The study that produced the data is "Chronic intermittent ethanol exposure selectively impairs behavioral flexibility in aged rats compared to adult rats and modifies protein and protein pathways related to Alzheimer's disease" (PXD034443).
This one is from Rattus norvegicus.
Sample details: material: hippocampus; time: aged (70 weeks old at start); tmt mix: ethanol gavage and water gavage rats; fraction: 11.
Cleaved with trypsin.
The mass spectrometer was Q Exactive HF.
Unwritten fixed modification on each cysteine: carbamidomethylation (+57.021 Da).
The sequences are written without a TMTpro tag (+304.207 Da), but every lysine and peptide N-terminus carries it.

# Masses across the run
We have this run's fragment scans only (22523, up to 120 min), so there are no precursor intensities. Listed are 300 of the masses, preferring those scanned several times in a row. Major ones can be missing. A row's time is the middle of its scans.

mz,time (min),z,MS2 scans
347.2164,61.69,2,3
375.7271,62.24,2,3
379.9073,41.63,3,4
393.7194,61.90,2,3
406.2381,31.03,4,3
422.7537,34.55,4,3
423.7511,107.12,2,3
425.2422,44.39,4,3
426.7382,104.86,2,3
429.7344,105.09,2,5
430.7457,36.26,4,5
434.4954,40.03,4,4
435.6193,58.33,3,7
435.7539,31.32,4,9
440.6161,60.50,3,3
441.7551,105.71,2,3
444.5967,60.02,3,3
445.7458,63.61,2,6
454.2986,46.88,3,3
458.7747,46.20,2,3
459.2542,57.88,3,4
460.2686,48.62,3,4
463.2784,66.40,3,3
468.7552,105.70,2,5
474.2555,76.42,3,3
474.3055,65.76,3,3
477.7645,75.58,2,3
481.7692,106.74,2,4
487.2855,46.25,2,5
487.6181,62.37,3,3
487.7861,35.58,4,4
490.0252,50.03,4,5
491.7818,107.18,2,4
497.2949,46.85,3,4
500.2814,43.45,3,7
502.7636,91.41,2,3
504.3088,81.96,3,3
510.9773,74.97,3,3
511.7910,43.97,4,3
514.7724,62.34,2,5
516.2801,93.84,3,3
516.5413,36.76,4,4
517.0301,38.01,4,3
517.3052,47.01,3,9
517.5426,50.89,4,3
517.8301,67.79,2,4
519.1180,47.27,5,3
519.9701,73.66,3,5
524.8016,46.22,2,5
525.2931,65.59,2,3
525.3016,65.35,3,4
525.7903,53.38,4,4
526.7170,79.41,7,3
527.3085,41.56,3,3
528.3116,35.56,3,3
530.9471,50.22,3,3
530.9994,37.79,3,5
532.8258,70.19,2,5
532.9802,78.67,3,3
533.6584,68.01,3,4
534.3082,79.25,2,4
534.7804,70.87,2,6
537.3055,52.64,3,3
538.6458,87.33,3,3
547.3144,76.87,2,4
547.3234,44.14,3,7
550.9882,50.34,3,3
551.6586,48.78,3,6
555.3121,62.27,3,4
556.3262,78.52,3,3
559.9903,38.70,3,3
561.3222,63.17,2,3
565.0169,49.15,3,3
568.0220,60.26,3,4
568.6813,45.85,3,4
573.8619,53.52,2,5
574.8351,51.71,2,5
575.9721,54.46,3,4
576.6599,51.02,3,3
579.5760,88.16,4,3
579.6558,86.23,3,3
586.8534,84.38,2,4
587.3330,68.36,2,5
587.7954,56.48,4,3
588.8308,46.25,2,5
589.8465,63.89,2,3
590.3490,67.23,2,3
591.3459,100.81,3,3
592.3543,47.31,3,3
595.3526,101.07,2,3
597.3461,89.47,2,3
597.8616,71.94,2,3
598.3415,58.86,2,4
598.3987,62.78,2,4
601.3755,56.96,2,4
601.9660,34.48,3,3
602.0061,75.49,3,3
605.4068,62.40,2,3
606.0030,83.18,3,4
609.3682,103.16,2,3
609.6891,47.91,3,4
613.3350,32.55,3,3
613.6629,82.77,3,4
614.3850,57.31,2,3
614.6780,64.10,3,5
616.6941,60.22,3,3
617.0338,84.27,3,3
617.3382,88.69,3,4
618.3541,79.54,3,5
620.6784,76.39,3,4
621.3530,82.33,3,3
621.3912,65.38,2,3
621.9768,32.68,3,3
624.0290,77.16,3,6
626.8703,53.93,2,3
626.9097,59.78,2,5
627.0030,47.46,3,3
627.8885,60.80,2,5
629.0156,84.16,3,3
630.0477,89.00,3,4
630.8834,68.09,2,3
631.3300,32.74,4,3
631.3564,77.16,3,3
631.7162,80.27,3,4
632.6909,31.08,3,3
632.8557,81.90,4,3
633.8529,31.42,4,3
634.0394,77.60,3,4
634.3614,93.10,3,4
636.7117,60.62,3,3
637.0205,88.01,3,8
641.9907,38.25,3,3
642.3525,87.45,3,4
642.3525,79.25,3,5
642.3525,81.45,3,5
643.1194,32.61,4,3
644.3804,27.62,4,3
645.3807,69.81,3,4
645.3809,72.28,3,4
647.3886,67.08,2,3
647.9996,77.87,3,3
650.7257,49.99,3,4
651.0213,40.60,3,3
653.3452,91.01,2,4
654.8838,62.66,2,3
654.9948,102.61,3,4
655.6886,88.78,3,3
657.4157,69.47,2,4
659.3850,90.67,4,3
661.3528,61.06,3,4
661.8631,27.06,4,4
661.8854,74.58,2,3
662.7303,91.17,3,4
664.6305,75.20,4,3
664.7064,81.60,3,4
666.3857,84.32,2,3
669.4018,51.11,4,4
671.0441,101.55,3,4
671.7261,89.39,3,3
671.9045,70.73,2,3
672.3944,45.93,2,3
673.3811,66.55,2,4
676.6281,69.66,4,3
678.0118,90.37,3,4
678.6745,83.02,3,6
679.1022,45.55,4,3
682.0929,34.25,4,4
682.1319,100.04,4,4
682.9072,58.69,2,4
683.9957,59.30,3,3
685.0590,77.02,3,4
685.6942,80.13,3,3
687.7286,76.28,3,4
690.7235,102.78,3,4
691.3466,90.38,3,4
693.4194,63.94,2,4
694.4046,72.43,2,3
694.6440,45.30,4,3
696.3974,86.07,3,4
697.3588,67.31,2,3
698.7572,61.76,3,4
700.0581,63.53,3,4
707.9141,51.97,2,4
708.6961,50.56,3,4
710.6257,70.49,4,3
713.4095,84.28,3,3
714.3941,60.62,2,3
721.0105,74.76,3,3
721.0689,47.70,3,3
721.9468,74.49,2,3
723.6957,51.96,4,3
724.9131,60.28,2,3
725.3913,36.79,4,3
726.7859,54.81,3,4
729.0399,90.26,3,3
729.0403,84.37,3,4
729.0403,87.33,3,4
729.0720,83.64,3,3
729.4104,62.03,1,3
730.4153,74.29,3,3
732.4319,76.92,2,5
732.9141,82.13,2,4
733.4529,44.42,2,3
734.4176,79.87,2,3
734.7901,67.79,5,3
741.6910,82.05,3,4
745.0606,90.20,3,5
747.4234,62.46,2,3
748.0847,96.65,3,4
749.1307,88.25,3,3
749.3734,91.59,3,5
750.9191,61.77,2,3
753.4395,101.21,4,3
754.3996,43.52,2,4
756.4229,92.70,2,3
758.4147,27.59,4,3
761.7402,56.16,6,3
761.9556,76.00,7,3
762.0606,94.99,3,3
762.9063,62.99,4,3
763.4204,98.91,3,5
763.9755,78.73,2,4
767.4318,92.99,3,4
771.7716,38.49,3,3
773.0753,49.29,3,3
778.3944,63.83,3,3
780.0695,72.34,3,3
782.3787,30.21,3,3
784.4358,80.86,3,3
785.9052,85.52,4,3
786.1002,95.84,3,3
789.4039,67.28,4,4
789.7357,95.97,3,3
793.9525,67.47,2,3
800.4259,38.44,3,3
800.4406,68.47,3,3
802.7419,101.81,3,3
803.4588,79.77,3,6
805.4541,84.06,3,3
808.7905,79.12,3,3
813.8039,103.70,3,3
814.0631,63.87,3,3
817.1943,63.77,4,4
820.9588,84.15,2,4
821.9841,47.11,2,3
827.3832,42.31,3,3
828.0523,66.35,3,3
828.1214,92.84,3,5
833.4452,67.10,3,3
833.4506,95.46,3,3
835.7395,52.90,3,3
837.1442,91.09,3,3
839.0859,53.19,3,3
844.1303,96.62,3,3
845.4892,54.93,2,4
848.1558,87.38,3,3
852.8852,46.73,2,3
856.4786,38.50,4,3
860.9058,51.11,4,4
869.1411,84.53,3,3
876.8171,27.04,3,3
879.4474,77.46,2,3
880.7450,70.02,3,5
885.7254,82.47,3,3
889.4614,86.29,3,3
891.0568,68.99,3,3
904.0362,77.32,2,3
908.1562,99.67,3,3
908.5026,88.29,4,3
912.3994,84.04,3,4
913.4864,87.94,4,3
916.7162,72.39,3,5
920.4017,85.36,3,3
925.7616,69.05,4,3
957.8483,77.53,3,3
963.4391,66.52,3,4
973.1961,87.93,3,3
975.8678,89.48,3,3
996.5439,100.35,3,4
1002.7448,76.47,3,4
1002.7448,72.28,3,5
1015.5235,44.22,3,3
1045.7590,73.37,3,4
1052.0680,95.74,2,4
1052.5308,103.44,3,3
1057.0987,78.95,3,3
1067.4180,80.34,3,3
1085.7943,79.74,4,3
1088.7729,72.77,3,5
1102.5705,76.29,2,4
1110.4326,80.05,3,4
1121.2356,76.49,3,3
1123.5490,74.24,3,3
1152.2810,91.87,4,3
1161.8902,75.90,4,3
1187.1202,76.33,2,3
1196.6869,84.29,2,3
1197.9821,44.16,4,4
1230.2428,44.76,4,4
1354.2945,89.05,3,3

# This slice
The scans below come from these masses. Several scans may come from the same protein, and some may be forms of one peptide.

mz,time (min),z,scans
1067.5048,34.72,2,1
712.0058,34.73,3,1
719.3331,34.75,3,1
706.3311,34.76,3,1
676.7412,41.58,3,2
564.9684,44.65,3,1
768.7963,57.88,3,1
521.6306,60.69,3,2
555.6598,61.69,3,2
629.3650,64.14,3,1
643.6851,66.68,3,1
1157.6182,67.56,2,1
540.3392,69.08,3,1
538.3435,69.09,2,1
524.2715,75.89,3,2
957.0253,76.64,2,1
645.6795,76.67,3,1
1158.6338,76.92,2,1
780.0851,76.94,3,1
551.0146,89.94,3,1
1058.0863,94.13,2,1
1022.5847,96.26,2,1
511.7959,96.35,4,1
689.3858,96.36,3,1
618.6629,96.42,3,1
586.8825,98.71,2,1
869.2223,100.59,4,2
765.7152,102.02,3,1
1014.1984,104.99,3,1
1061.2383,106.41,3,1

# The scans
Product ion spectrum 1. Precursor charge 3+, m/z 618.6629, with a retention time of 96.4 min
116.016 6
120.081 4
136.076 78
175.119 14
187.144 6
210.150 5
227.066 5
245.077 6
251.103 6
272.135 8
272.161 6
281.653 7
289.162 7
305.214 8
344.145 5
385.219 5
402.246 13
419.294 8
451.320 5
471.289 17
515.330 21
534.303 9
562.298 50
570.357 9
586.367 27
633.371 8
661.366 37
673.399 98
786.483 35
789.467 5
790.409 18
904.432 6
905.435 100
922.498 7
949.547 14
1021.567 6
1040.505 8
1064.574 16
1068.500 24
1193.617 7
Ranked matches:
- PCVEDYLSAILNR: confident
From: Albumin (Alb, P02770)
Assigned peaks: [(136.076, "imm Y"), (175.119, "y1"), (227.066, "int. ED-H2O"), (245.077, "int. ED"), (272.135, "y2-NH3"), (272.161, "int. LSA"), (289.162, "y2"), (305.214, "cleaved tag"), (344.145, "int. VED"), (385.219, "y3-NH3"), (402.246, "y3"), (515.330, "y4"), (534.303, "a2"), (562.298, "b2"), (586.367, "y5"), (633.371, "a3"), (661.366, "b3"), (673.399, "y6"), (786.483, "y7"), (790.409, "b4"), (905.435, "b5"), (949.547, "y8"), (1040.505, "a6"), (1064.574, "y9"), (1068.500, "b6"), (1193.617, "y10")]

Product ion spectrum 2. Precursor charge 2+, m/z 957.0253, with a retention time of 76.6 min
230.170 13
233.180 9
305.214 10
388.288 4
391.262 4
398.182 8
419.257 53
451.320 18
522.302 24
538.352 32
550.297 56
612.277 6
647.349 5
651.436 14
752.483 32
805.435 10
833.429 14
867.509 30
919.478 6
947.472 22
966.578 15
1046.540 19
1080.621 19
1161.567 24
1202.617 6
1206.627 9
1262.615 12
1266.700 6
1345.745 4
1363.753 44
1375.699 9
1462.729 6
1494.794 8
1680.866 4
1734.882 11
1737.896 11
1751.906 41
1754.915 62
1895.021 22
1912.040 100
Ranked matches:
- NMPWNVDTLSK: confident
From: Hsp90 co-chaperone Cdc37 (Cdc37, Q63692)
Assigned peaks: [(305.214, "cleaved tag"), (391.262, "a1"), (398.182, "int. PWN"), (419.257, "b1"), (451.320, "y1"), (522.302, "a2"), (538.352, "y2"), (550.297, "b2"), (612.277, "int. PWNVD"), (647.349, "b3"), (651.436, "y3"), (752.483, "y4"), (805.435, "a4"), (833.429, "b4"), (867.509, "y5"), (919.478, "a5"), (947.472, "b5"), (966.578, "y6"), (1046.540, "b6"), (1080.621, "y7"), (1161.567, "b7"), (1262.615, "b8"), (1266.700, "y8"), (1345.745, "y9-H2O"), (1363.753, "y9"), (1375.699, "b9"), (1462.729, "b10"), (1494.794, "y10")]

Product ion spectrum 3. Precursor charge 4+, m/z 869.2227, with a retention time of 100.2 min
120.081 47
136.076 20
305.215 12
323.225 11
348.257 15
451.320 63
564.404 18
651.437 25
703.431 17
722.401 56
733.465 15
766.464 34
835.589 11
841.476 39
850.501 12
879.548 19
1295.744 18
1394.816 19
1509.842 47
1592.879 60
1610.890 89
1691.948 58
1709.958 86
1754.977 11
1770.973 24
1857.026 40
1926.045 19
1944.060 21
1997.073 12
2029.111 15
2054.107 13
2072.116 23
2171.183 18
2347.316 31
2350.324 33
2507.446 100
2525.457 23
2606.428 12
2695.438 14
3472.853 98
Ranked matches:
- KVN[Deamidated]AEGSVDTVFSQVCTYLDSLK: probable
From: Adenylate kinase isoenzyme 1 (Ak1, P39069)
Assigned peaks: [(120.081, "imm F"), (136.076, "imm Y"), (305.215, "cleaved tag"), (451.320, "y1"), (564.404, "y2"), (651.437, "y3"), (766.464, "y4"), (879.548, "y5"), (1295.744, "b7"), (1394.816, "b8"), (1509.842, "b9"), (1592.879, "b10-H2O"), (1610.890, "b10"), (1691.948, "b11-H2O"), (1709.958, "b11"), (1857.026, "b12"), (1926.045, "b13-H2O"), (1944.060, "b13"), (2054.107, "b14-H2O"), (2072.116, "b14"), (2171.183, "b15")]

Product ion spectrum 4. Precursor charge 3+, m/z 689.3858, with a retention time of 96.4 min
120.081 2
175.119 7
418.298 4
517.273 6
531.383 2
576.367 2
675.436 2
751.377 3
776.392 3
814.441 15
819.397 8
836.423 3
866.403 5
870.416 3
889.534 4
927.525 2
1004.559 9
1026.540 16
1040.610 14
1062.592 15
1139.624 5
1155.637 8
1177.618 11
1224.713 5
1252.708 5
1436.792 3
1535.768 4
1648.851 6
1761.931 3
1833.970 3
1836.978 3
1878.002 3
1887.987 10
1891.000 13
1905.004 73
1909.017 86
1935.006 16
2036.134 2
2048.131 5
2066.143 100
Ranked matches:
- LIGSVDDLLPSLPASSR, carrying a sodium ion in place of a proton (+21.982 Da) at an undetermined site: probable
From: Protein-tyrosine kinase 2-beta (Ptk2b, P70600)
Assigned peaks: [(175.119, "y1"), (418.298, "b1"), (517.273, "y5"), (531.383, "b2"), (675.436, "b4"), (814.441, "y8"), (889.534, "b6"), (927.525, "y9"), (1026.540, "b7"), (1040.610, "y10"), (1139.624, "b8"), (1177.618, "y11"), (1224.713, "a9"), (1252.708, "b9"), (1436.792, "b11"), (1535.768, "y15"), (1648.851, "y16"), (2066.143, "prec")]

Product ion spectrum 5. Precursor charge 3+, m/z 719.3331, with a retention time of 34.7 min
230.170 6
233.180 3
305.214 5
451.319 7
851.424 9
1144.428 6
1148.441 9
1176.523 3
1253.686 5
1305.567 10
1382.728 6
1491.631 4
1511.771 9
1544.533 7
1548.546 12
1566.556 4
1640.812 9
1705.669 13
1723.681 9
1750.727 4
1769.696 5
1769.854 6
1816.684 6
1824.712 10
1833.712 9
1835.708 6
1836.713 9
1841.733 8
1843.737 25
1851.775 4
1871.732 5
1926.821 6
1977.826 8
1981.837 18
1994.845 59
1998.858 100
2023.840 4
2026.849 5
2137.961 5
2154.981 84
Ranked matches:
- TCVADENAENCDK with a sodium ion in place of a proton (+21.982 Da) (unlocalised): unlikely
From: Albumin (Alb, P02770), if the peptide is right
Assigned peaks: [(305.214, "cleaved tag"), (451.319, "y1"), (851.424, "b5"), (1176.523, "y7"), (1305.567, "y8"), (1491.631, "y10"), (1705.669, "b12"), (1750.727, "y12")]

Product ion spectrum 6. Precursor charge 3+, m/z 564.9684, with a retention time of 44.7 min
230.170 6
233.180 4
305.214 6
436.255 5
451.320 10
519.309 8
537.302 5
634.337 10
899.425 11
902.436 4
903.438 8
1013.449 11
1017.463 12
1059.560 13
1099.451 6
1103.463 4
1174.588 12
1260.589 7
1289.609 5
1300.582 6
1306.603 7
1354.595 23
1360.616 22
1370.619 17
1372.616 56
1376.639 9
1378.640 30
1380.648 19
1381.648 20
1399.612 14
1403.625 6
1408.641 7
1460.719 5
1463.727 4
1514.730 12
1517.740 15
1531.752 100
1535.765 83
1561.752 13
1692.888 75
Ranked matches:
- VDDNEETIK with a sodium ion in place of a proton (+21.982 Da); the site is not settled: possible
From: Adenylate kinase isoenzyme 1 (Ak1, P39069), if the peptide is right
Assigned peaks: [(305.214, "cleaved tag"), (451.320, "y1"), (519.309, "b2"), (634.337, "b3"), (1059.560, "y6"), (1174.588, "y7"), (1289.609, "y8"), (1692.888, "prec")]

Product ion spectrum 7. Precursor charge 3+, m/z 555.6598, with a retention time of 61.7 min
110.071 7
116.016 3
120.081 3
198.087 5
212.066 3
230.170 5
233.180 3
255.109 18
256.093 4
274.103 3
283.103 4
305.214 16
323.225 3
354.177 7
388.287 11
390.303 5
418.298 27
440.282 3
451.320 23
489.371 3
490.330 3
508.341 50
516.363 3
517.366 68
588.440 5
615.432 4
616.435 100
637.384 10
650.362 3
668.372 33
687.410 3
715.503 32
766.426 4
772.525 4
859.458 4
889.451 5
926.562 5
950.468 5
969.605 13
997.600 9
Ranked matches:
- LVVVGD[Dehydrated]GACGK: probable
From: Rho-related GTP-binding protein RhoB (Rhob, P62747)
Assigned peaks: [(212.066, "int. GD[Dehydrated]G"), (283.103, "int. GD[Dehydrated]GA"), (305.214, "cleaved tag"), (390.303, "a1"), (418.298, "b1"), (451.320, "y1"), (489.371, "a2"), (490.330, "y2-H2O"), (508.341, "y2"), (517.366, "b2"), (588.440, "a3"), (616.435, "b3"), (650.362, "y3-H2O"), (668.372, "y3"), (715.503, "b4"), (772.525, "b5"), (926.562, "b7"), (950.468, "y7"), (969.605, "a8"), (997.600, "b8")]

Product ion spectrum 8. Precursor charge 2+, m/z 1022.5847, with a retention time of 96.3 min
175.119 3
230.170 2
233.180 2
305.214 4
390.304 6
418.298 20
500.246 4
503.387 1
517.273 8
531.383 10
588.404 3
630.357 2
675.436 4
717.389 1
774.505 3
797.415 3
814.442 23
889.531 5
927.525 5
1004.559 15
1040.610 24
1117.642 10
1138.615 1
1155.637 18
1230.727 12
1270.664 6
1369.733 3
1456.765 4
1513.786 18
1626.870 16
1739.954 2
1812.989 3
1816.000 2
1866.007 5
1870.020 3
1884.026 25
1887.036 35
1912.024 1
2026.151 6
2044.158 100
Against scan 4, the neutral mass is about 21.98 Da lighter. Recurring here: that scan's b2, b4, b6, y1, y5, y8, y9 and y10. Shifted by that mass: that scan's b7 to 1004.559, b8 to 1117.642, b9 to 1230.727, y11 to 1155.637, y15 to 1513.786.
Ranked matches:
- LIGSVDDLLPSLPASSR: confident
From: Protein-tyrosine kinase 2-beta (Ptk2b, P70600)
Assigned peaks: [(175.119, "y1"), (305.214, "cleaved tag"), (390.304, "a1"), (418.298, "b1"), (500.246, "y5-NH3"), (503.387, "a2"), (517.273, "y5"), (531.383, "b2"), (588.404, "b3"), (630.357, "y6"), (675.436, "b4"), (717.389, "y7"), (774.505, "b5"), (797.415, "y8-NH3"), (814.442, "y8"), (889.531, "b6"), (927.525, "y9"), (1004.559, "b7"), (1040.610, "y10"), (1117.642, "b8"), (1138.615, "y11-NH3"), (1155.637, "y11"), (1230.727, "b9"), (1270.664, "y12"), (1369.733, "y13"), (1456.765, "y14"), (1513.786, "y15"), (1626.870, "y16"), (2044.158, "prec")]

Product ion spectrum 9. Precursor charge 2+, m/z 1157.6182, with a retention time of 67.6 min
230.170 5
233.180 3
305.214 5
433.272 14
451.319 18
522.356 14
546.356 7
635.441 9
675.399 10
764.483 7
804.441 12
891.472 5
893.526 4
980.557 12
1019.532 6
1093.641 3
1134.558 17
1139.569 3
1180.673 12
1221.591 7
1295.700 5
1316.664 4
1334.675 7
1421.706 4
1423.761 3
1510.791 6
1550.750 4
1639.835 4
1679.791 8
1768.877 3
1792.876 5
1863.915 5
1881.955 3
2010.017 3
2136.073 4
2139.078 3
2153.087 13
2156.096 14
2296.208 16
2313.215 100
Ranked matches:
- QLEESQDSLSEELAK: confident
From: Kinesin heavy chain isoform 5C (Kif5c, P56536)
Assigned peaks: [(305.214, "cleaved tag"), (433.272, "b1"), (451.319, "y1"), (522.356, "y2"), (546.356, "b2"), (635.441, "y3"), (675.399, "b3"), (764.483, "y4"), (804.441, "b4"), (891.472, "b5"), (893.526, "y5"), (980.557, "y6"), (1019.532, "b6"), (1093.641, "y7"), (1134.558, "b7"), (1180.673, "y8"), (1221.591, "b8"), (1295.700, "y9"), (1316.664, "b9-H2O"), (1334.675, "b9"), (1421.706, "b10"), (1423.761, "y10"), (1510.791, "y11"), (1550.750, "b11"), (1639.835, "y12"), (1679.791, "b12"), (1768.877, "y13"), (1792.876, "b13"), (1863.915, "b14"), (1881.955, "y14")]

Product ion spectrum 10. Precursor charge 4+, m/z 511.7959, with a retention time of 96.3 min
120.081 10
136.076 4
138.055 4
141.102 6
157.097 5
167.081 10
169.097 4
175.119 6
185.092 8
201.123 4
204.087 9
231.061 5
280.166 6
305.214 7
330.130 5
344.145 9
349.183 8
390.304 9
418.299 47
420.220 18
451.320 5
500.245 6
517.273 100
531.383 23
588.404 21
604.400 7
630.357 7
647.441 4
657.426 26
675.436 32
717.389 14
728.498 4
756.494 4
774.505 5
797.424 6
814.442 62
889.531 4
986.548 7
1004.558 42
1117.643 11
Same neutral mass as scan 8, in a different charge state and at about the same time. Shared peaks include that scan's b6, b7, b8, y1, y5, y6, y7 and y8.
Ranked matches:
- LIGSVDDLLPSLPASSR: confident
From: Protein-tyrosine kinase 2-beta (Ptk2b, P70600)
Assigned peaks: [(141.102, "int. PA-CO"), (157.097, "int. PS-CO"), (167.081, "int. PS-H2O"), (169.097, "int. PA"), (175.119, "y1"), (185.092, "int. PS"), (201.123, "int. SL"), (231.061, "int. DD"), (305.214, "cleaved tag"), (330.130, "int. VDD"), (344.145, "int. DDL"), (349.183, "y3"), (390.304, "a1"), (418.299, "b1"), (420.220, "y4"), (500.245, "y5-NH3"), (517.273, "y5"), (531.383, "b2"), (588.404, "b3"), (630.357, "y6"), (647.441, "a4"), (657.426, "b4-H2O"), (675.436, "b4"), (717.389, "y7"), (756.494, "b5-H2O"), (774.505, "b5"), (814.442, "y8"), (889.531, "b6"), (986.548, "b7-H2O"), (1004.558, "b7"), (1117.643, "b8")]

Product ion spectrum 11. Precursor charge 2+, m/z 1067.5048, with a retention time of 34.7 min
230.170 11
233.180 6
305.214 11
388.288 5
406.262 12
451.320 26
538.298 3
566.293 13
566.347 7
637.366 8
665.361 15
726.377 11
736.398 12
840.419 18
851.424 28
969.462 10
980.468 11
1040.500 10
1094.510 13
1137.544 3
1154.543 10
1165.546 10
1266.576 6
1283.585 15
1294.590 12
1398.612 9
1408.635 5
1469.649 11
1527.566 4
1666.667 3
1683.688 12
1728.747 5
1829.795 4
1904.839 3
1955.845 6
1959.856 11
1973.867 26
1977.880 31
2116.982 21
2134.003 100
Ranked matches:
- TCVADENAENCDK: confident
From: Albumin (Alb, P02770)
Assigned peaks: [(305.214, "cleaved tag"), (406.262, "b1"), (451.320, "y1"), (538.298, "a2"), (566.293, "b2"), (566.347, "y2"), (637.366, "a3"), (665.361, "b3"), (726.377, "y3"), (736.398, "b4"), (840.419, "y4"), (851.424, "b5"), (969.462, "y5"), (980.468, "b6"), (1040.500, "y6"), (1094.510, "b7"), (1154.543, "y7"), (1165.546, "b8"), (1283.585, "y8"), (1294.590, "b9"), (1398.612, "y9"), (1408.635, "b10"), (1469.649, "y10"), (1666.667, "b12-NH3"), (1683.688, "b12"), (1728.747, "y12"), (2134.003, "prec")]

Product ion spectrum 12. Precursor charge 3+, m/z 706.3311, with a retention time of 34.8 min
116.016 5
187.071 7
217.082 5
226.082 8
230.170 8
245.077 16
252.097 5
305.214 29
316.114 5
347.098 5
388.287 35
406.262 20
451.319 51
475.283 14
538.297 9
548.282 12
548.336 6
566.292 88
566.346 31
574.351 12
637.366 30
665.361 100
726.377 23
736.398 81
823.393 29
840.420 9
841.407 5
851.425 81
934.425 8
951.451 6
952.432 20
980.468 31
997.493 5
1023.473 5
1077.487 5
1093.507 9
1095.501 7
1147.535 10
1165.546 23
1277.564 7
Ranked matches:
- TCVADENAEN[Ammonia-loss]CDK: possible
- TCVADEN[Ammonia-loss]AENCDK: unlikely
The doubt is over which residue is modified.
From: Albumin (Alb, P02770), if the peptide is right
Assigned peaks (best match): [(187.071, "int. AD"), (217.082, "int. DE-CO"), (245.077, "int. DE"), (305.214, "cleaved tag"), (316.114, "int. ADE"), (406.262, "b1"), (451.319, "y1"), (538.297, "a2"), (548.282, "b2-H2O"), (548.336, "y2-H2O"), (566.292, "b2"), (566.346, "y2"), (637.366, "a3"), (665.361, "b3"), (726.377, "y3"), (736.398, "b4"), (823.393, "y4"), (851.425, "b5"), (934.425, "y5-H2O"), (952.432, "y5"), (980.468, "b6"), (1023.473, "y6"), (1077.487, "b7-NH3"), (1147.535, "b8-H2O"), (1165.546, "b8"), (1277.564, "b9-NH3")]

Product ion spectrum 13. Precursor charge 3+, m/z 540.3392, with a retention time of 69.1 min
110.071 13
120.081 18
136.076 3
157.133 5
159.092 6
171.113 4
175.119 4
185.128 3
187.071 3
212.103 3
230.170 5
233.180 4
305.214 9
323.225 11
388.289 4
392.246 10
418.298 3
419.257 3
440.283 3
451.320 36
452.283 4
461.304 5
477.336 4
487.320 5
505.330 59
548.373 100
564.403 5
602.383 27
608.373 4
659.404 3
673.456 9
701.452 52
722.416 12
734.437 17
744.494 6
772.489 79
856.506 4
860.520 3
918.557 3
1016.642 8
Ranked matches:
- SLPVAIGEPK: confident
From: N-terminal EF-hand calcium-binding protein 2 (Necab2, F1LQY6)
Assigned peaks: [(157.133, "int. AI-CO"), (171.113, "int. VA"), (185.128, "int. AI"), (187.071, "int. GE"), (305.214, "cleaved tag"), (392.246, "b1"), (451.320, "y1"), (477.336, "a2"), (487.320, "b2-H2O"), (505.330, "b2"), (548.373, "y2"), (602.383, "b3"), (659.404, "y3-H2O"), (673.456, "a4"), (701.452, "b4"), (734.437, "y4"), (744.494, "a5"), (772.489, "b5"), (918.557, "y6")]

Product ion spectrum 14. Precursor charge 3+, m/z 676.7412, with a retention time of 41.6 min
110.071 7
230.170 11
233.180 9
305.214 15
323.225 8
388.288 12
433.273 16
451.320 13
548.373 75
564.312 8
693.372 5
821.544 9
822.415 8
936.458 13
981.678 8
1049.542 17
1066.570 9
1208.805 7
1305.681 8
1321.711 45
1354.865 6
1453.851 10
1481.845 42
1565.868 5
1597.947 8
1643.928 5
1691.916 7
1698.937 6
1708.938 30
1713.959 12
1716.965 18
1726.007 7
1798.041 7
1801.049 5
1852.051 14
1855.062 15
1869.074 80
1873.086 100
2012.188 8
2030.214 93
Ranked matches:
- QMQENLKPK: probable
From: Protein-tyrosine kinase 2-beta (Ptk2b, P70600)
Assigned peaks: [(305.214, "cleaved tag"), (433.273, "b1"), (451.320, "y1"), (548.373, "y2"), (564.312, "b2")]

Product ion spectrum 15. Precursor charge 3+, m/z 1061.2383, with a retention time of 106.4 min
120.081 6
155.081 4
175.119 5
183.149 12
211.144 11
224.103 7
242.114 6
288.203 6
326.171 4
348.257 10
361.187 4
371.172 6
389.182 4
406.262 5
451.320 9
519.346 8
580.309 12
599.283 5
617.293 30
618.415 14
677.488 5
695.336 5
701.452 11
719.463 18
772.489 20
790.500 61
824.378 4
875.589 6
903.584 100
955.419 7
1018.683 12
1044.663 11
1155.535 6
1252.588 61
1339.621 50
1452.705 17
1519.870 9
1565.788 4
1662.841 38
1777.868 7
Ranked matches:
- TIVTALPGSFLDPLLSPSLMEDYELR: confident
From: EFR3 homolog A (Efr3a, A0ABK0LXL3)
Assigned peaks: [(120.081, "imm F"), (155.081, "int. PG"), (175.119, "y1"), (183.149, "int. LP-CO"), (211.144, "int. LP"), (224.103, "int. PGS-H2O"), (242.114, "int. PGS"), (288.203, "y2"), (326.171, "int. LDP"), (389.182, "int. PGSF"), (406.262, "b1"), (519.346, "b2"), (580.309, "y4"), (617.293, "int. PGSFLD"), (618.415, "b3"), (695.336, "y5"), (701.452, "b4-H2O"), (719.463, "b4"), (772.489, "b5-H2O"), (790.500, "b5"), (824.378, "y6"), (875.589, "a6"), (903.584, "b6"), (955.419, "y7"), (1155.535, "y9"), (1252.588, "y10"), (1339.621, "y11"), (1452.705, "y12"), (1519.870, "b12"), (1565.788, "y13"), (1662.841, "y14"), (1777.868, "y15")]

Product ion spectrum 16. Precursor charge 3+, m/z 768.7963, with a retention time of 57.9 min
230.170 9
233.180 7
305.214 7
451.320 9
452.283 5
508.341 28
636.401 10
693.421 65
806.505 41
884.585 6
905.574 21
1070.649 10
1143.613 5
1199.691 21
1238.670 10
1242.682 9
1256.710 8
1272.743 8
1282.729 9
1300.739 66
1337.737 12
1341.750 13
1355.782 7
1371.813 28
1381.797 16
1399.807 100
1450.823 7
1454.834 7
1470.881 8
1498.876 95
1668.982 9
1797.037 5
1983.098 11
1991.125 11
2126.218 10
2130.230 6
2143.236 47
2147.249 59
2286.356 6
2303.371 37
Ranked matches:
- FKGEETVVIGQGK: confident
From: Kinesin heavy chain isoform 5C (Kif5c, P56536)
Assigned peaks: [(305.214, "cleaved tag"), (451.320, "y1"), (452.283, "b1"), (508.341, "y2"), (636.401, "y3"), (693.421, "y4"), (806.505, "y5"), (884.585, "b2"), (905.574, "y6"), (1070.649, "b4"), (1199.691, "b5"), (1272.743, "a6"), (1282.729, "b6-H2O"), (1300.739, "b6"), (1371.813, "a7"), (1381.797, "b7-H2O"), (1399.807, "b7"), (1470.881, "a8"), (1498.876, "b8"), (1668.982, "b10"), (1797.037, "b11")]

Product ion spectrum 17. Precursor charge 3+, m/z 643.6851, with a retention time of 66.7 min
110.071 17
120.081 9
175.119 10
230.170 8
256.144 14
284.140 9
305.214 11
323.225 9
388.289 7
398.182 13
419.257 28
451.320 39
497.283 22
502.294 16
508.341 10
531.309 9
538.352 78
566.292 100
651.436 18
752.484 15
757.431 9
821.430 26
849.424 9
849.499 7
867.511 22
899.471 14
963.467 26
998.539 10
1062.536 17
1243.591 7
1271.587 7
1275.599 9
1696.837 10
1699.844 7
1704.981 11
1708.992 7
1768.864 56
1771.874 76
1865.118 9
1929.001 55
Relative to scan 2, the neutral mass is about 16.00 Da heavier. The peaks in common include scan 2's b1, y1, y2, y3, y4 and y5. Moved by the same mass: scan 2's b2 to 566.292, b4 to 849.424, b5 to 963.467, b6 to 1062.536.
Ranked matches:
- NM[Oxidation]PWNVDTLSK: confident
From: Hsp90 co-chaperone Cdc37 (Cdc37, Q63692)
Assigned peaks: [(256.144, "int. PW-CO"), (284.140, "int. PW"), (305.214, "cleaved tag"), (398.182, "int. PWN"), (419.257, "b1"), (451.320, "y1"), (502.294, "b2-CH4SO"), (538.352, "y2"), (566.292, "b2"), (651.436, "y3"), (752.484, "y4"), (821.430, "a4"), (849.424, "b4"), (849.499, "y5-H2O"), (867.511, "y5"), (899.471, "b5-CH4SO"), (963.467, "b5"), (998.539, "b6-CH4SO"), (1062.536, "b6")]

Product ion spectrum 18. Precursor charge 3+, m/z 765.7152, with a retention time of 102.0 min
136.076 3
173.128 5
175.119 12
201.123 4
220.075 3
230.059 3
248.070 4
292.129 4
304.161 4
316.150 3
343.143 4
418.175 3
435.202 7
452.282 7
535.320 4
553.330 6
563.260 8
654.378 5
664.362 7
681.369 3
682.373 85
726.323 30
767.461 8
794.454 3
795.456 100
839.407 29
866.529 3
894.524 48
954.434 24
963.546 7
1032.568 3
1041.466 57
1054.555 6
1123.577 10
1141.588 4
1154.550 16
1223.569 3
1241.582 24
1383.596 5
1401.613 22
Ranked matches:
- FTELVCSLSDIYQMER: confident
From: Protein-tyrosine kinase 2-beta (Ptk2b, P70600)
Assigned peaks: [(136.076, "imm Y"), (173.128, "int. SL-CO"), (175.119, "y1"), (201.123, "int. SL"), (220.075, "int. CS-CO"), (230.059, "int. CS-H2O"), (248.070, "int. CS"), (292.129, "int. YQ"), (304.161, "y2"), (316.150, "int. LSD"), (418.175, "y3-NH3"), (435.202, "y3"), (452.282, "b1"), (535.320, "b2-H2O"), (553.330, "b2"), (563.260, "y4"), (654.378, "a3"), (664.362, "b3-H2O"), (682.373, "b3"), (726.323, "y5"), (767.461, "a4"), (795.456, "b4"), (839.407, "y6"), (866.529, "a5"), (894.524, "b5"), (954.434, "y7"), (1041.466, "y8"), (1054.555, "b6"), (1123.577, "b7-H2O"), (1141.588, "b7"), (1154.550, "y9"), (1223.569, "y10-H2O"), (1241.582, "y10"), (1383.596, "y11-H2O"), (1401.613, "y11")]

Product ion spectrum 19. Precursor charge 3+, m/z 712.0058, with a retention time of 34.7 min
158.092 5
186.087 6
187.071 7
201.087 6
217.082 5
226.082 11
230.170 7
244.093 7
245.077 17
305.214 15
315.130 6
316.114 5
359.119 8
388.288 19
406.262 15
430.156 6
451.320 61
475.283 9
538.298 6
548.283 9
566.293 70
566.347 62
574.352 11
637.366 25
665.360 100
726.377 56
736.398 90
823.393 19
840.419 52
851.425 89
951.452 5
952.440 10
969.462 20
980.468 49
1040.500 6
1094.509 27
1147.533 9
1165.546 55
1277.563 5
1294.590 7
The same neutral mass as scan 11, in a different charge state and at about the same time. Shared peaks include that scan's b8, b9, y1, y2, y3, y4, y5 and y6.
Ranked matches:
- TCVADENAENCDK: confident
From: Albumin (Alb, P02770)
Assigned peaks: [(158.092, "int. NA-CO"), (186.087, "int. NA"), (187.071, "int. AD"), (201.087, "int. AE"), (217.082, "int. DE-CO"), (226.082, "int. EN-H2O"), (244.093, "int. EN"), (245.077, "int. DE"), (305.214, "cleaved tag"), (315.130, "int. ENA"), (316.114, "int. ADE"), (359.119, "int. DEN"), (406.262, "b1"), (430.156, "int. ADEN"), (451.320, "y1"), (538.298, "a2"), (548.283, "b2-H2O"), (566.293, "b2"), (566.347, "y2"), (637.366, "a3"), (665.360, "b3"), (726.377, "y3"), (736.398, "b4"), (823.393, "y4-NH3"), (840.419, "y4"), (851.425, "b5"), (951.452, "y5-H2O"), (952.440, "y5-NH3"), (969.462, "y5"), (980.468, "b6"), (1040.500, "y6"), (1094.509, "b7"), (1147.533, "b8-H2O"), (1165.546, "b8"), (1277.563, "b9-NH3"), (1294.590, "b9")]

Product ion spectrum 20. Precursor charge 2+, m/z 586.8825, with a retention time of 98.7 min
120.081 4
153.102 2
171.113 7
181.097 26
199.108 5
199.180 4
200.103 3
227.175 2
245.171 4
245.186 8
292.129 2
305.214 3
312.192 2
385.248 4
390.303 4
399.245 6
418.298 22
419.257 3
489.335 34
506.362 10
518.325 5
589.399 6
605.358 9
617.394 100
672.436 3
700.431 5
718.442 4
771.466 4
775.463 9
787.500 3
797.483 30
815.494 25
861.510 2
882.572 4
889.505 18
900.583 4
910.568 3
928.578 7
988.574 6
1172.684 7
Ranked matches:
- IAQPTLLL: confident
From: Adenylate kinase isoenzyme 1 (Ak1, P39069)
Assigned peaks: [(171.113, "int. PT-CO"), (181.097, "int. PT-H2O"), (199.108, "int. PT"), (200.103, "int. AQ"), (227.175, "y2-H2O"), (245.186, "y2"), (305.214, "cleaved tag"), (312.192, "int. PTL"), (390.303, "a1"), (418.298, "b1"), (489.335, "b2"), (589.399, "a3"), (617.394, "b3"), (787.500, "a5"), (797.483, "b5-H2O"), (815.494, "b5"), (900.583, "a6"), (910.568, "b6-H2O"), (928.578, "b6")]

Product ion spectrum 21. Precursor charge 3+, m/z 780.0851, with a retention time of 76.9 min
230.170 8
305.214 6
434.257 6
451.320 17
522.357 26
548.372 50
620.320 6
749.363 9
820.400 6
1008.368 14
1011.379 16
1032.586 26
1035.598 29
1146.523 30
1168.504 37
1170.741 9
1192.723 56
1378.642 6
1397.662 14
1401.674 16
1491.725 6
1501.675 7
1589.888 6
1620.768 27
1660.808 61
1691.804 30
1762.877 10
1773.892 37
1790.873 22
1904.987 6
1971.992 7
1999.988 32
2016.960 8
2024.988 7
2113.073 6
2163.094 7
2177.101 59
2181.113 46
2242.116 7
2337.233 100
Ranked matches:
- EGEEAGPGDPLLEAVPK with a sodium ion in place of a proton (+21.982 Da) (unlocalised): probable
From: Hsp90 co-chaperone Cdc37 (Cdc37, Q63692)
Assigned peaks: [(305.214, "cleaved tag"), (434.257, "b1"), (451.320, "y1"), (548.372, "y2"), (620.320, "b3"), (749.363, "b4"), (820.400, "b5"), (1168.504, "b9"), (1170.741, "y8"), (1378.642, "b11"), (1491.725, "b12"), (1589.888, "y13"), (1620.768, "b13"), (1691.804, "b14"), (1762.877, "a15"), (1790.873, "b15"), (1904.987, "y16")]

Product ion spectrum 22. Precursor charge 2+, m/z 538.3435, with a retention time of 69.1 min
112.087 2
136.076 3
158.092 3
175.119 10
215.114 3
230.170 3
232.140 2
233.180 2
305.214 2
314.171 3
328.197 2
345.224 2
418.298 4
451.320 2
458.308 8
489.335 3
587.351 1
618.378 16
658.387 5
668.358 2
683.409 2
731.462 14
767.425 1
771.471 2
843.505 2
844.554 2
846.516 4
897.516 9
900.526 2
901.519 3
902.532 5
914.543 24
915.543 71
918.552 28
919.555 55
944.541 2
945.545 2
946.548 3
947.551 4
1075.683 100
Ranked matches:
- LAELIGR: confident
From: N-terminal EF-hand calcium-binding protein 2 (Necab2, F1LQY6)
Assigned peaks: [(112.087, "imm R-NH3"), (158.092, "y1-NH3"), (175.119, "y1"), (215.114, "y2-NH3"), (232.140, "y2"), (305.214, "cleaved tag"), (328.197, "y3-NH3"), (345.224, "y3"), (418.298, "b1"), (458.308, "y4"), (489.335, "b2"), (587.351, "y5"), (618.378, "b3"), (658.387, "y6"), (731.462, "b4"), (1075.683, "prec")]

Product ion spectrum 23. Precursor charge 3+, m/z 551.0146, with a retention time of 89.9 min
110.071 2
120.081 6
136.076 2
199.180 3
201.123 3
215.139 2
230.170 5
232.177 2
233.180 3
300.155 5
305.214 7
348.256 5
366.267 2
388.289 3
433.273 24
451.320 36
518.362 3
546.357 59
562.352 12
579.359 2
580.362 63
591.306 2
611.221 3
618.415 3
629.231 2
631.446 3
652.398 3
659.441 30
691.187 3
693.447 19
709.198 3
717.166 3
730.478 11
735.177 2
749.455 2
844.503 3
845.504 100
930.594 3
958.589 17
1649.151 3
Ranked matches:
- QLLADLIEK: confident
From: Plexin-A3 (Plxna3, D3ZPX4)
Assigned peaks: [(300.155, "int. LAD"), (305.214, "cleaved tag"), (433.273, "b1"), (451.320, "y1"), (518.362, "a2"), (546.357, "b2"), (562.352, "y2-H2O"), (580.362, "y2"), (631.446, "a3"), (659.441, "b3"), (693.447, "y3"), (730.478, "b4"), (845.504, "b5"), (930.594, "a6"), (958.589, "b6")]

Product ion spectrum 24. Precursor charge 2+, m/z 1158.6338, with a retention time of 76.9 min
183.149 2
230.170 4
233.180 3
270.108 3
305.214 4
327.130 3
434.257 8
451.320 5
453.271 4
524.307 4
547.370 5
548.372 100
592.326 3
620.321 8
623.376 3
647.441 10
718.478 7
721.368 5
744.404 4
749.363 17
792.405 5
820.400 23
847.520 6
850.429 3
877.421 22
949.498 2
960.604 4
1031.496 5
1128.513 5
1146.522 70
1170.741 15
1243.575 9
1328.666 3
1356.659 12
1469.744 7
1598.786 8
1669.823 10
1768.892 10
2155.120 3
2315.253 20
Compared with scan 21, this peptide measures about 21.98 Da lighter. Recurring here: scan 21's b1, b3, b4, b5, y1, y2 and y8. Moved by the same mass: that scan's b9 to 1146.522, b11 to 1356.659, b12 to 1469.744, b13 to 1598.786, b14 to 1669.823.
Ranked matches:
- EGEEAGPGDPLLEAVPK: confident
From: Hsp90 co-chaperone Cdc37 (Cdc37, Q63692)
Assigned peaks: [(270.108, "int. PGD"), (305.214, "cleaved tag"), (327.130, "int. GPGD"), (434.257, "b1"), (451.320, "y1"), (453.271, "int. PLLE"), (524.307, "int. PLLEA"), (548.372, "y2"), (592.326, "a3"), (620.321, "b3"), (623.376, "int. PLLEAV"), (647.441, "y3"), (718.478, "y4"), (721.368, "a4"), (749.363, "b4"), (792.405, "a5"), (820.400, "b5"), (847.520, "y5"), (877.421, "b6"), (960.604, "y6"), (1031.496, "b8"), (1128.513, "b9-H2O"), (1146.522, "b9"), (1170.741, "y8"), (1243.575, "b10"), (1328.666, "a11"), (1356.659, "b11"), (1469.744, "b12"), (1598.786, "b13"), (1669.823, "b14"), (1768.892, "b15")]

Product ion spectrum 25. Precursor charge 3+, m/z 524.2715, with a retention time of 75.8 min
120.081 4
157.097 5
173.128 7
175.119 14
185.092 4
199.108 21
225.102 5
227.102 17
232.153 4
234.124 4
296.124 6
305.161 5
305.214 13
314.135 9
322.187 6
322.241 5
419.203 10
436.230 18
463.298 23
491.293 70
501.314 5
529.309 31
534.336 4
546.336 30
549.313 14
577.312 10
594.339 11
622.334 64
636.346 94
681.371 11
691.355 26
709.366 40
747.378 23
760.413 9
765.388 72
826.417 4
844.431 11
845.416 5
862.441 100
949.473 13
Ranked matches:
- WMSPESINFR: confident
From: Protein-tyrosine kinase 2-beta (Ptk2b, P70600)
Assigned peaks: [(120.081, "imm F"), (157.097, "int. SP-CO"), (175.119, "y1"), (185.092, "int. SP"), (199.108, "int. PE-CO"), (227.102, "int. PE"), (296.124, "int. SPE-H2O"), (305.161, "y2-NH3"), (305.214, "cleaved tag"), (314.135, "int. SPE"), (322.187, "y2"), (419.203, "y3-NH3"), (436.230, "y3"), (463.298, "a1"), (491.293, "b1"), (549.313, "y4"), (594.339, "a2"), (622.334, "b2"), (636.346, "y5"), (681.371, "a3"), (691.355, "b3-H2O"), (709.366, "b3"), (747.378, "y6-H2O"), (765.388, "y6"), (844.431, "y7-H2O"), (845.416, "y7-NH3"), (862.441, "y7"), (949.473, "y8")]

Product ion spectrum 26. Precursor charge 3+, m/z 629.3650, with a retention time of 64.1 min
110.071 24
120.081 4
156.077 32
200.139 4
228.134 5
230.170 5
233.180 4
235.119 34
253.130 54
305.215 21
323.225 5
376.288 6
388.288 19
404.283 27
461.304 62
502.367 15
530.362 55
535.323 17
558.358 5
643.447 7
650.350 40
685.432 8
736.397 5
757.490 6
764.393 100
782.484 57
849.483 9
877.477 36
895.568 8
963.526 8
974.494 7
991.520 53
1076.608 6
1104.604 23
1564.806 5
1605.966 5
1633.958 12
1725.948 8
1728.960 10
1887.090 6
Ranked matches:
- VMDNLNLPKPH: confident
From: Persulfide dioxygenase ETHE1, mitochondrial (Ethe1, A6J903)
Assigned peaks: [(110.071, "imm H"), (156.077, "y1"), (200.139, "int. NL-CO"), (228.134, "int. NL"), (235.119, "y2-H2O"), (253.130, "y2"), (305.215, "cleaved tag"), (376.288, "a1"), (404.283, "b1"), (502.367, "int. PK-CO"), (530.362, "int. PK"), (535.323, "b2"), (643.447, "int. LPK"), (650.350, "b3"), (685.432, "y3"), (736.397, "a4"), (757.490, "int. NLPK"), (764.393, "b4"), (782.484, "y4"), (849.483, "a5"), (877.477, "b5"), (895.568, "y5"), (963.526, "a6"), (974.494, "b6-NH3"), (991.520, "b6"), (1076.608, "a7"), (1104.604, "b7"), (1605.966, "a9"), (1633.958, "b9")]

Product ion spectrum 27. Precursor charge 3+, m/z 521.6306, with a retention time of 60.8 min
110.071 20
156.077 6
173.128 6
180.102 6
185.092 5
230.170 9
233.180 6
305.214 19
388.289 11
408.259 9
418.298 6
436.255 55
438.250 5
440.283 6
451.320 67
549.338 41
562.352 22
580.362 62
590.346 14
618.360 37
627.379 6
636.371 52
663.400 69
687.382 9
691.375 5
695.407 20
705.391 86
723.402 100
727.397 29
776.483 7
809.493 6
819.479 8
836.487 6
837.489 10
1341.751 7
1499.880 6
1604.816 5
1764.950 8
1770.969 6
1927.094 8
Ranked matches:
- MLSSIM[Oxidation]EK: confident
From: Adenylate kinase isoenzyme 1 (Ak1, P39069)
Assigned peaks: [(305.214, "cleaved tag"), (408.259, "a1"), (436.255, "b1"), (451.320, "y1"), (549.338, "b2"), (562.352, "y2-H2O"), (580.362, "y2"), (618.360, "b3-H2O"), (636.371, "b3"), (663.400, "y3-CH4SO"), (695.407, "a4"), (705.391, "b4-H2O"), (723.402, "b4"), (727.397, "y3"), (776.483, "y4-CH4SO"), (836.487, "b5")]

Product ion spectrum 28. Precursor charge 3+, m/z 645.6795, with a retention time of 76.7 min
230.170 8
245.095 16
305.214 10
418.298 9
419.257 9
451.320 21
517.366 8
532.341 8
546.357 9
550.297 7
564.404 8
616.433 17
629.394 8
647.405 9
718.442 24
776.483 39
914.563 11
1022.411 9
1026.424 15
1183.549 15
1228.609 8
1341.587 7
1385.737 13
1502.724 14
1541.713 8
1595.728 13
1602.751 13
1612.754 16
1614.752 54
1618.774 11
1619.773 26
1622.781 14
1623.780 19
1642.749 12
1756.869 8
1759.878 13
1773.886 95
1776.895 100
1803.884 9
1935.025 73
Ranked matches:
- NMPWNVDTLSK with a sodium ion in place of a proton (+21.982 Da) (unlocalised): unlikely
From: Hsp90 co-chaperone Cdc37 (Cdc37, Q63692), if the peptide is right
Assigned peaks: [(305.214, "cleaved tag"), (419.257, "b1"), (451.320, "y1"), (550.297, "b2"), (1183.549, "b7"), (1385.737, "y9"), (1935.025, "prec")]

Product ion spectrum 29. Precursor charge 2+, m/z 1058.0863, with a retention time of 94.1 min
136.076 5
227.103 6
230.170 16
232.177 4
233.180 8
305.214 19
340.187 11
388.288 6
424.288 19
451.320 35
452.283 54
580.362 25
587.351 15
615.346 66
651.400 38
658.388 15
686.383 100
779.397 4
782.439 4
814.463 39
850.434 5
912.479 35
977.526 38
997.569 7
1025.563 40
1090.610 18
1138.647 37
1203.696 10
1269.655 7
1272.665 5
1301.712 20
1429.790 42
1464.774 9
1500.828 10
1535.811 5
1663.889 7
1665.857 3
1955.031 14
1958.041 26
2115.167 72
Ranked matches:
- FYAPELLYYAEK: confident
From: Albumin (Alb, P02770)
Assigned peaks: [(136.076, "imm Y"), (227.103, "int. PE"), (305.214, "cleaved tag"), (340.187, "int. PEL"), (424.288, "a1"), (451.320, "y1"), (452.283, "b1"), (580.362, "y2"), (587.351, "a2"), (615.346, "b2"), (651.400, "y3"), (658.388, "a3"), (686.383, "b3"), (779.397, "int. PELLYY"), (814.463, "y4"), (912.479, "b5"), (977.526, "y5"), (997.569, "a6"), (1025.563, "b6"), (1090.610, "y6"), (1138.647, "b7"), (1203.696, "y7"), (1301.712, "b8"), (1429.790, "y9"), (1464.774, "b9"), (1500.828, "y10"), (1535.811, "b10"), (1663.889, "y11"), (2115.167, "prec")]

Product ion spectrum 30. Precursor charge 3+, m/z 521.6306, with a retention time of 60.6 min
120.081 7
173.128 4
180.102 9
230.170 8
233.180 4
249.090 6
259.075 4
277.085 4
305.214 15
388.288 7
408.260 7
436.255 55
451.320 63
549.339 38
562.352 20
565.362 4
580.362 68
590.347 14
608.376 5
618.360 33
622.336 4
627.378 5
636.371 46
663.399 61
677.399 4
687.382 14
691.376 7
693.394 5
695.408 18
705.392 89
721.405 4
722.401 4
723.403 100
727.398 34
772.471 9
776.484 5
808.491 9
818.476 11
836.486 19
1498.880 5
The same precursor as scan 27 and at about the same time. Shared peaks include that scan's b1, b2, b3, b4, b5, y1, y2 and y3.
Ranked matches:
- MLSSIM[Oxidation]EK: confident
From: Adenylate kinase isoenzyme 1 (Ak1, P39069)
Assigned peaks: [(249.090, "int. M[Oxidation]E-CO"), (259.075, "int. M[Oxidation]E-H2O"), (277.085, "int. M[Oxidation]E"), (305.214, "cleaved tag"), (408.260, "a1"), (436.255, "b1"), (451.320, "y1"), (549.339, "b2"), (562.352, "y2-H2O"), (580.362, "y2"), (608.376, "a3"), (618.360, "b3-H2O"), (636.371, "b3"), (663.399, "y3-CH4SO"), (695.408, "a4"), (705.392, "b4-H2O"), (723.403, "b4"), (727.398, "y3"), (776.484, "y4-CH4SO"), (808.491, "a5"), (818.476, "b5-H2O"), (836.486, "b5")]

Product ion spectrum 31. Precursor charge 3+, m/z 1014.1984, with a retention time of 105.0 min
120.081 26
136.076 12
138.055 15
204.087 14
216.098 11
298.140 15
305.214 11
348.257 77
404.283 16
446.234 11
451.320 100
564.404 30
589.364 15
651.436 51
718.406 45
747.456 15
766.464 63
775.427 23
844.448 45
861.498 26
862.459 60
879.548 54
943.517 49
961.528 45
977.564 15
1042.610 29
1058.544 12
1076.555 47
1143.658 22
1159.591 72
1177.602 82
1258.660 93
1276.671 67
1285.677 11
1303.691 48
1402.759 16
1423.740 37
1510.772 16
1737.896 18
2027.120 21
Compared with scan 3, the neutral mass is about 433.29 Da lighter. The peaks in common include scan 3's y1, y2, y3, y4 and y5. Shifted by that mass: that scan's b7 to 862.459 (b6 here), b8 to 961.528 (b7 here), b9 to 1076.555 (b8 here), b10 to 1177.602 (b9 here), b11 to 1276.671 (b10 here).
Ranked matches:
- VNAEGSVDTVFSQVCTYLDSLK: confident
From: Adenylate kinase isoenzyme 1 (Ak1, P39069)
Assigned peaks: [(120.081, "imm F"), (136.076, "imm Y"), (216.098, "int. SQ"), (305.214, "cleaved tag"), (404.283, "b1"), (451.320, "y1"), (564.404, "y2"), (589.364, "b3"), (651.436, "y3"), (718.406, "b4"), (766.464, "y4"), (775.427, "b5"), (844.448, "b6-H2O"), (862.459, "b6"), (879.548, "y5"), (943.517, "b7-H2O"), (961.528, "b7"), (1042.610, "y6"), (1058.544, "b8-H2O"), (1076.555, "b8"), (1143.658, "y7"), (1159.591, "b9-H2O"), (1177.602, "b9"), (1258.660, "b10-H2O"), (1276.671, "b10"), (1285.677, "y8-H2O"), (1303.691, "y8"), (1402.759, "y9"), (1423.740, "b11"), (1510.772, "b12"), (1737.896, "b14")]

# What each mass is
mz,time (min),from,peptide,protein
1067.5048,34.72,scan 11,TCVADENAENCDK,Alb
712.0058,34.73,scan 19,TCVADENAENCDK,Alb
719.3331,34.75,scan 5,"TCVADENAENCDK plus a sodium ion in place of a proton (+21.982 Da), site not determined (only a guess)","Alb, if the peptide is right"
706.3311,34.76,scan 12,TCVADENAEN[Ammonia-loss]CDK (only a guess),"Alb, if the peptide is right"
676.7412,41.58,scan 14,QMQENLKPK,Ptk2b
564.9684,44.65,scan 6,"VDDNEETIK, carrying a sodium ion in place of a proton (+21.982 Da) at an undetermined site (only a guess)","Ak1, if the peptide is right"
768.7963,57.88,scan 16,FKGEETVVIGQGK,Kif5c
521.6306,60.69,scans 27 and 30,MLSSIM[Oxidation]EK,Ak1
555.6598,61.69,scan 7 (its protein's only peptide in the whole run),LVVVGD[Dehydrated]GACGK,Rhob (rests on one peptide)
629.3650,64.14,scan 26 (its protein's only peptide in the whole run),VMDNLNLPKPH,Ethe1 (rests on one peptide)
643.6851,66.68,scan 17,NM[Oxidation]PWNVDTLSK,Cdc37
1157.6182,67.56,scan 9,QLEESQDSLSEELAK,Kif5c
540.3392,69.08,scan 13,SLPVAIGEPK,Necab2
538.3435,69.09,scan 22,LAELIGR,Necab2
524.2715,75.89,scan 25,WMSPESINFR,Ptk2b
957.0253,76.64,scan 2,NMPWNVDTLSK,Cdc37
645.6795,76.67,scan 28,"NMPWNVDTLSK, carrying a sodium ion in place of a proton (+21.982 Da) at an undetermined site (only a guess)","Cdc37, if the peptide is right"
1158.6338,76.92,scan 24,EGEEAGPGDPLLEAVPK,Cdc37
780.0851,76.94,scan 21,EGEEAGPGDPLLEAVPK + a sodium ion in place of a proton (+21.982 Da) (site open),Cdc37
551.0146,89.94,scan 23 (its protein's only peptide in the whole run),QLLADLIEK,Plxna3 (rests on one peptide)
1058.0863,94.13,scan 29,FYAPELLYYAEK,Alb
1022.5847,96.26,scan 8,LIGSVDDLLPSLPASSR,Ptk2b
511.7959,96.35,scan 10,LIGSVDDLLPSLPASSR,Ptk2b
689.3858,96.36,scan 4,LIGSVDDLLPSLPASSR with a sodium ion in place of a proton (+21.982 Da); the site is not settled,Ptk2b
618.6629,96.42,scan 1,PCVEDYLSAILNR,Alb
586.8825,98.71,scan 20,IAQPTLLL,Ak1
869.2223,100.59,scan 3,KVN[Deamidated]AEGSVDTVFSQVCTYLDSLK,Ak1
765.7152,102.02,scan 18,FTELVCSLSDIYQMER,Ptk2b
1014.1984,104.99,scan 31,VNAEGSVDTVFSQVCTYLDSLK,Ak1
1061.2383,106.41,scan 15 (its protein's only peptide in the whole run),TIVTALPGSFLDPLLSPSLMEDYELR,Efr3a (rests on one peptide)

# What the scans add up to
- Scans 1, 11, 19 and 29: 3 peptides of Albumin (Alb, P02770). These scans cover residues 76-88, 173-184 and 471-483 of its 608 residues. Scans 5 and 12 may belong here too.
- Scans 2, 17, 21 and 24: 2 peptides of Hsp90 co-chaperone Cdc37 (Cdc37, Q63692). These scans cover residues 112-122 and 354-370 of its 379 residues. Scan 28 may belong here too.
- Scans 3, 20, 27, 30 and 31: 4 peptides of Adenylate kinase isoenzyme 1 (Ak1, P39069). These scans cover residues 56-63, 109-116 and 172-194 of its 194 residues. Scan 6 may belong here too.
- Scans 4, 8, 10, 14, 18 and 25: 4 peptides of Protein-tyrosine kinase 2-beta (Ptk2b, P70600). These scans cover residues 217-225, 591-600, 672-687 and 920-936 of its 1009 residues.
- Scans 9 and 16: 2 peptides of Kinesin heavy chain isoform 5C (Kif5c, P56536). These scans cover residues 33-45 and 655-669 of its 955 residues.
- Scans 13 and 22: 2 peptides of N-terminal EF-hand calcium-binding protein 2 (Necab2, F1LQY6). These scans cover residues 238-247 and 258-264 of its 389 residues.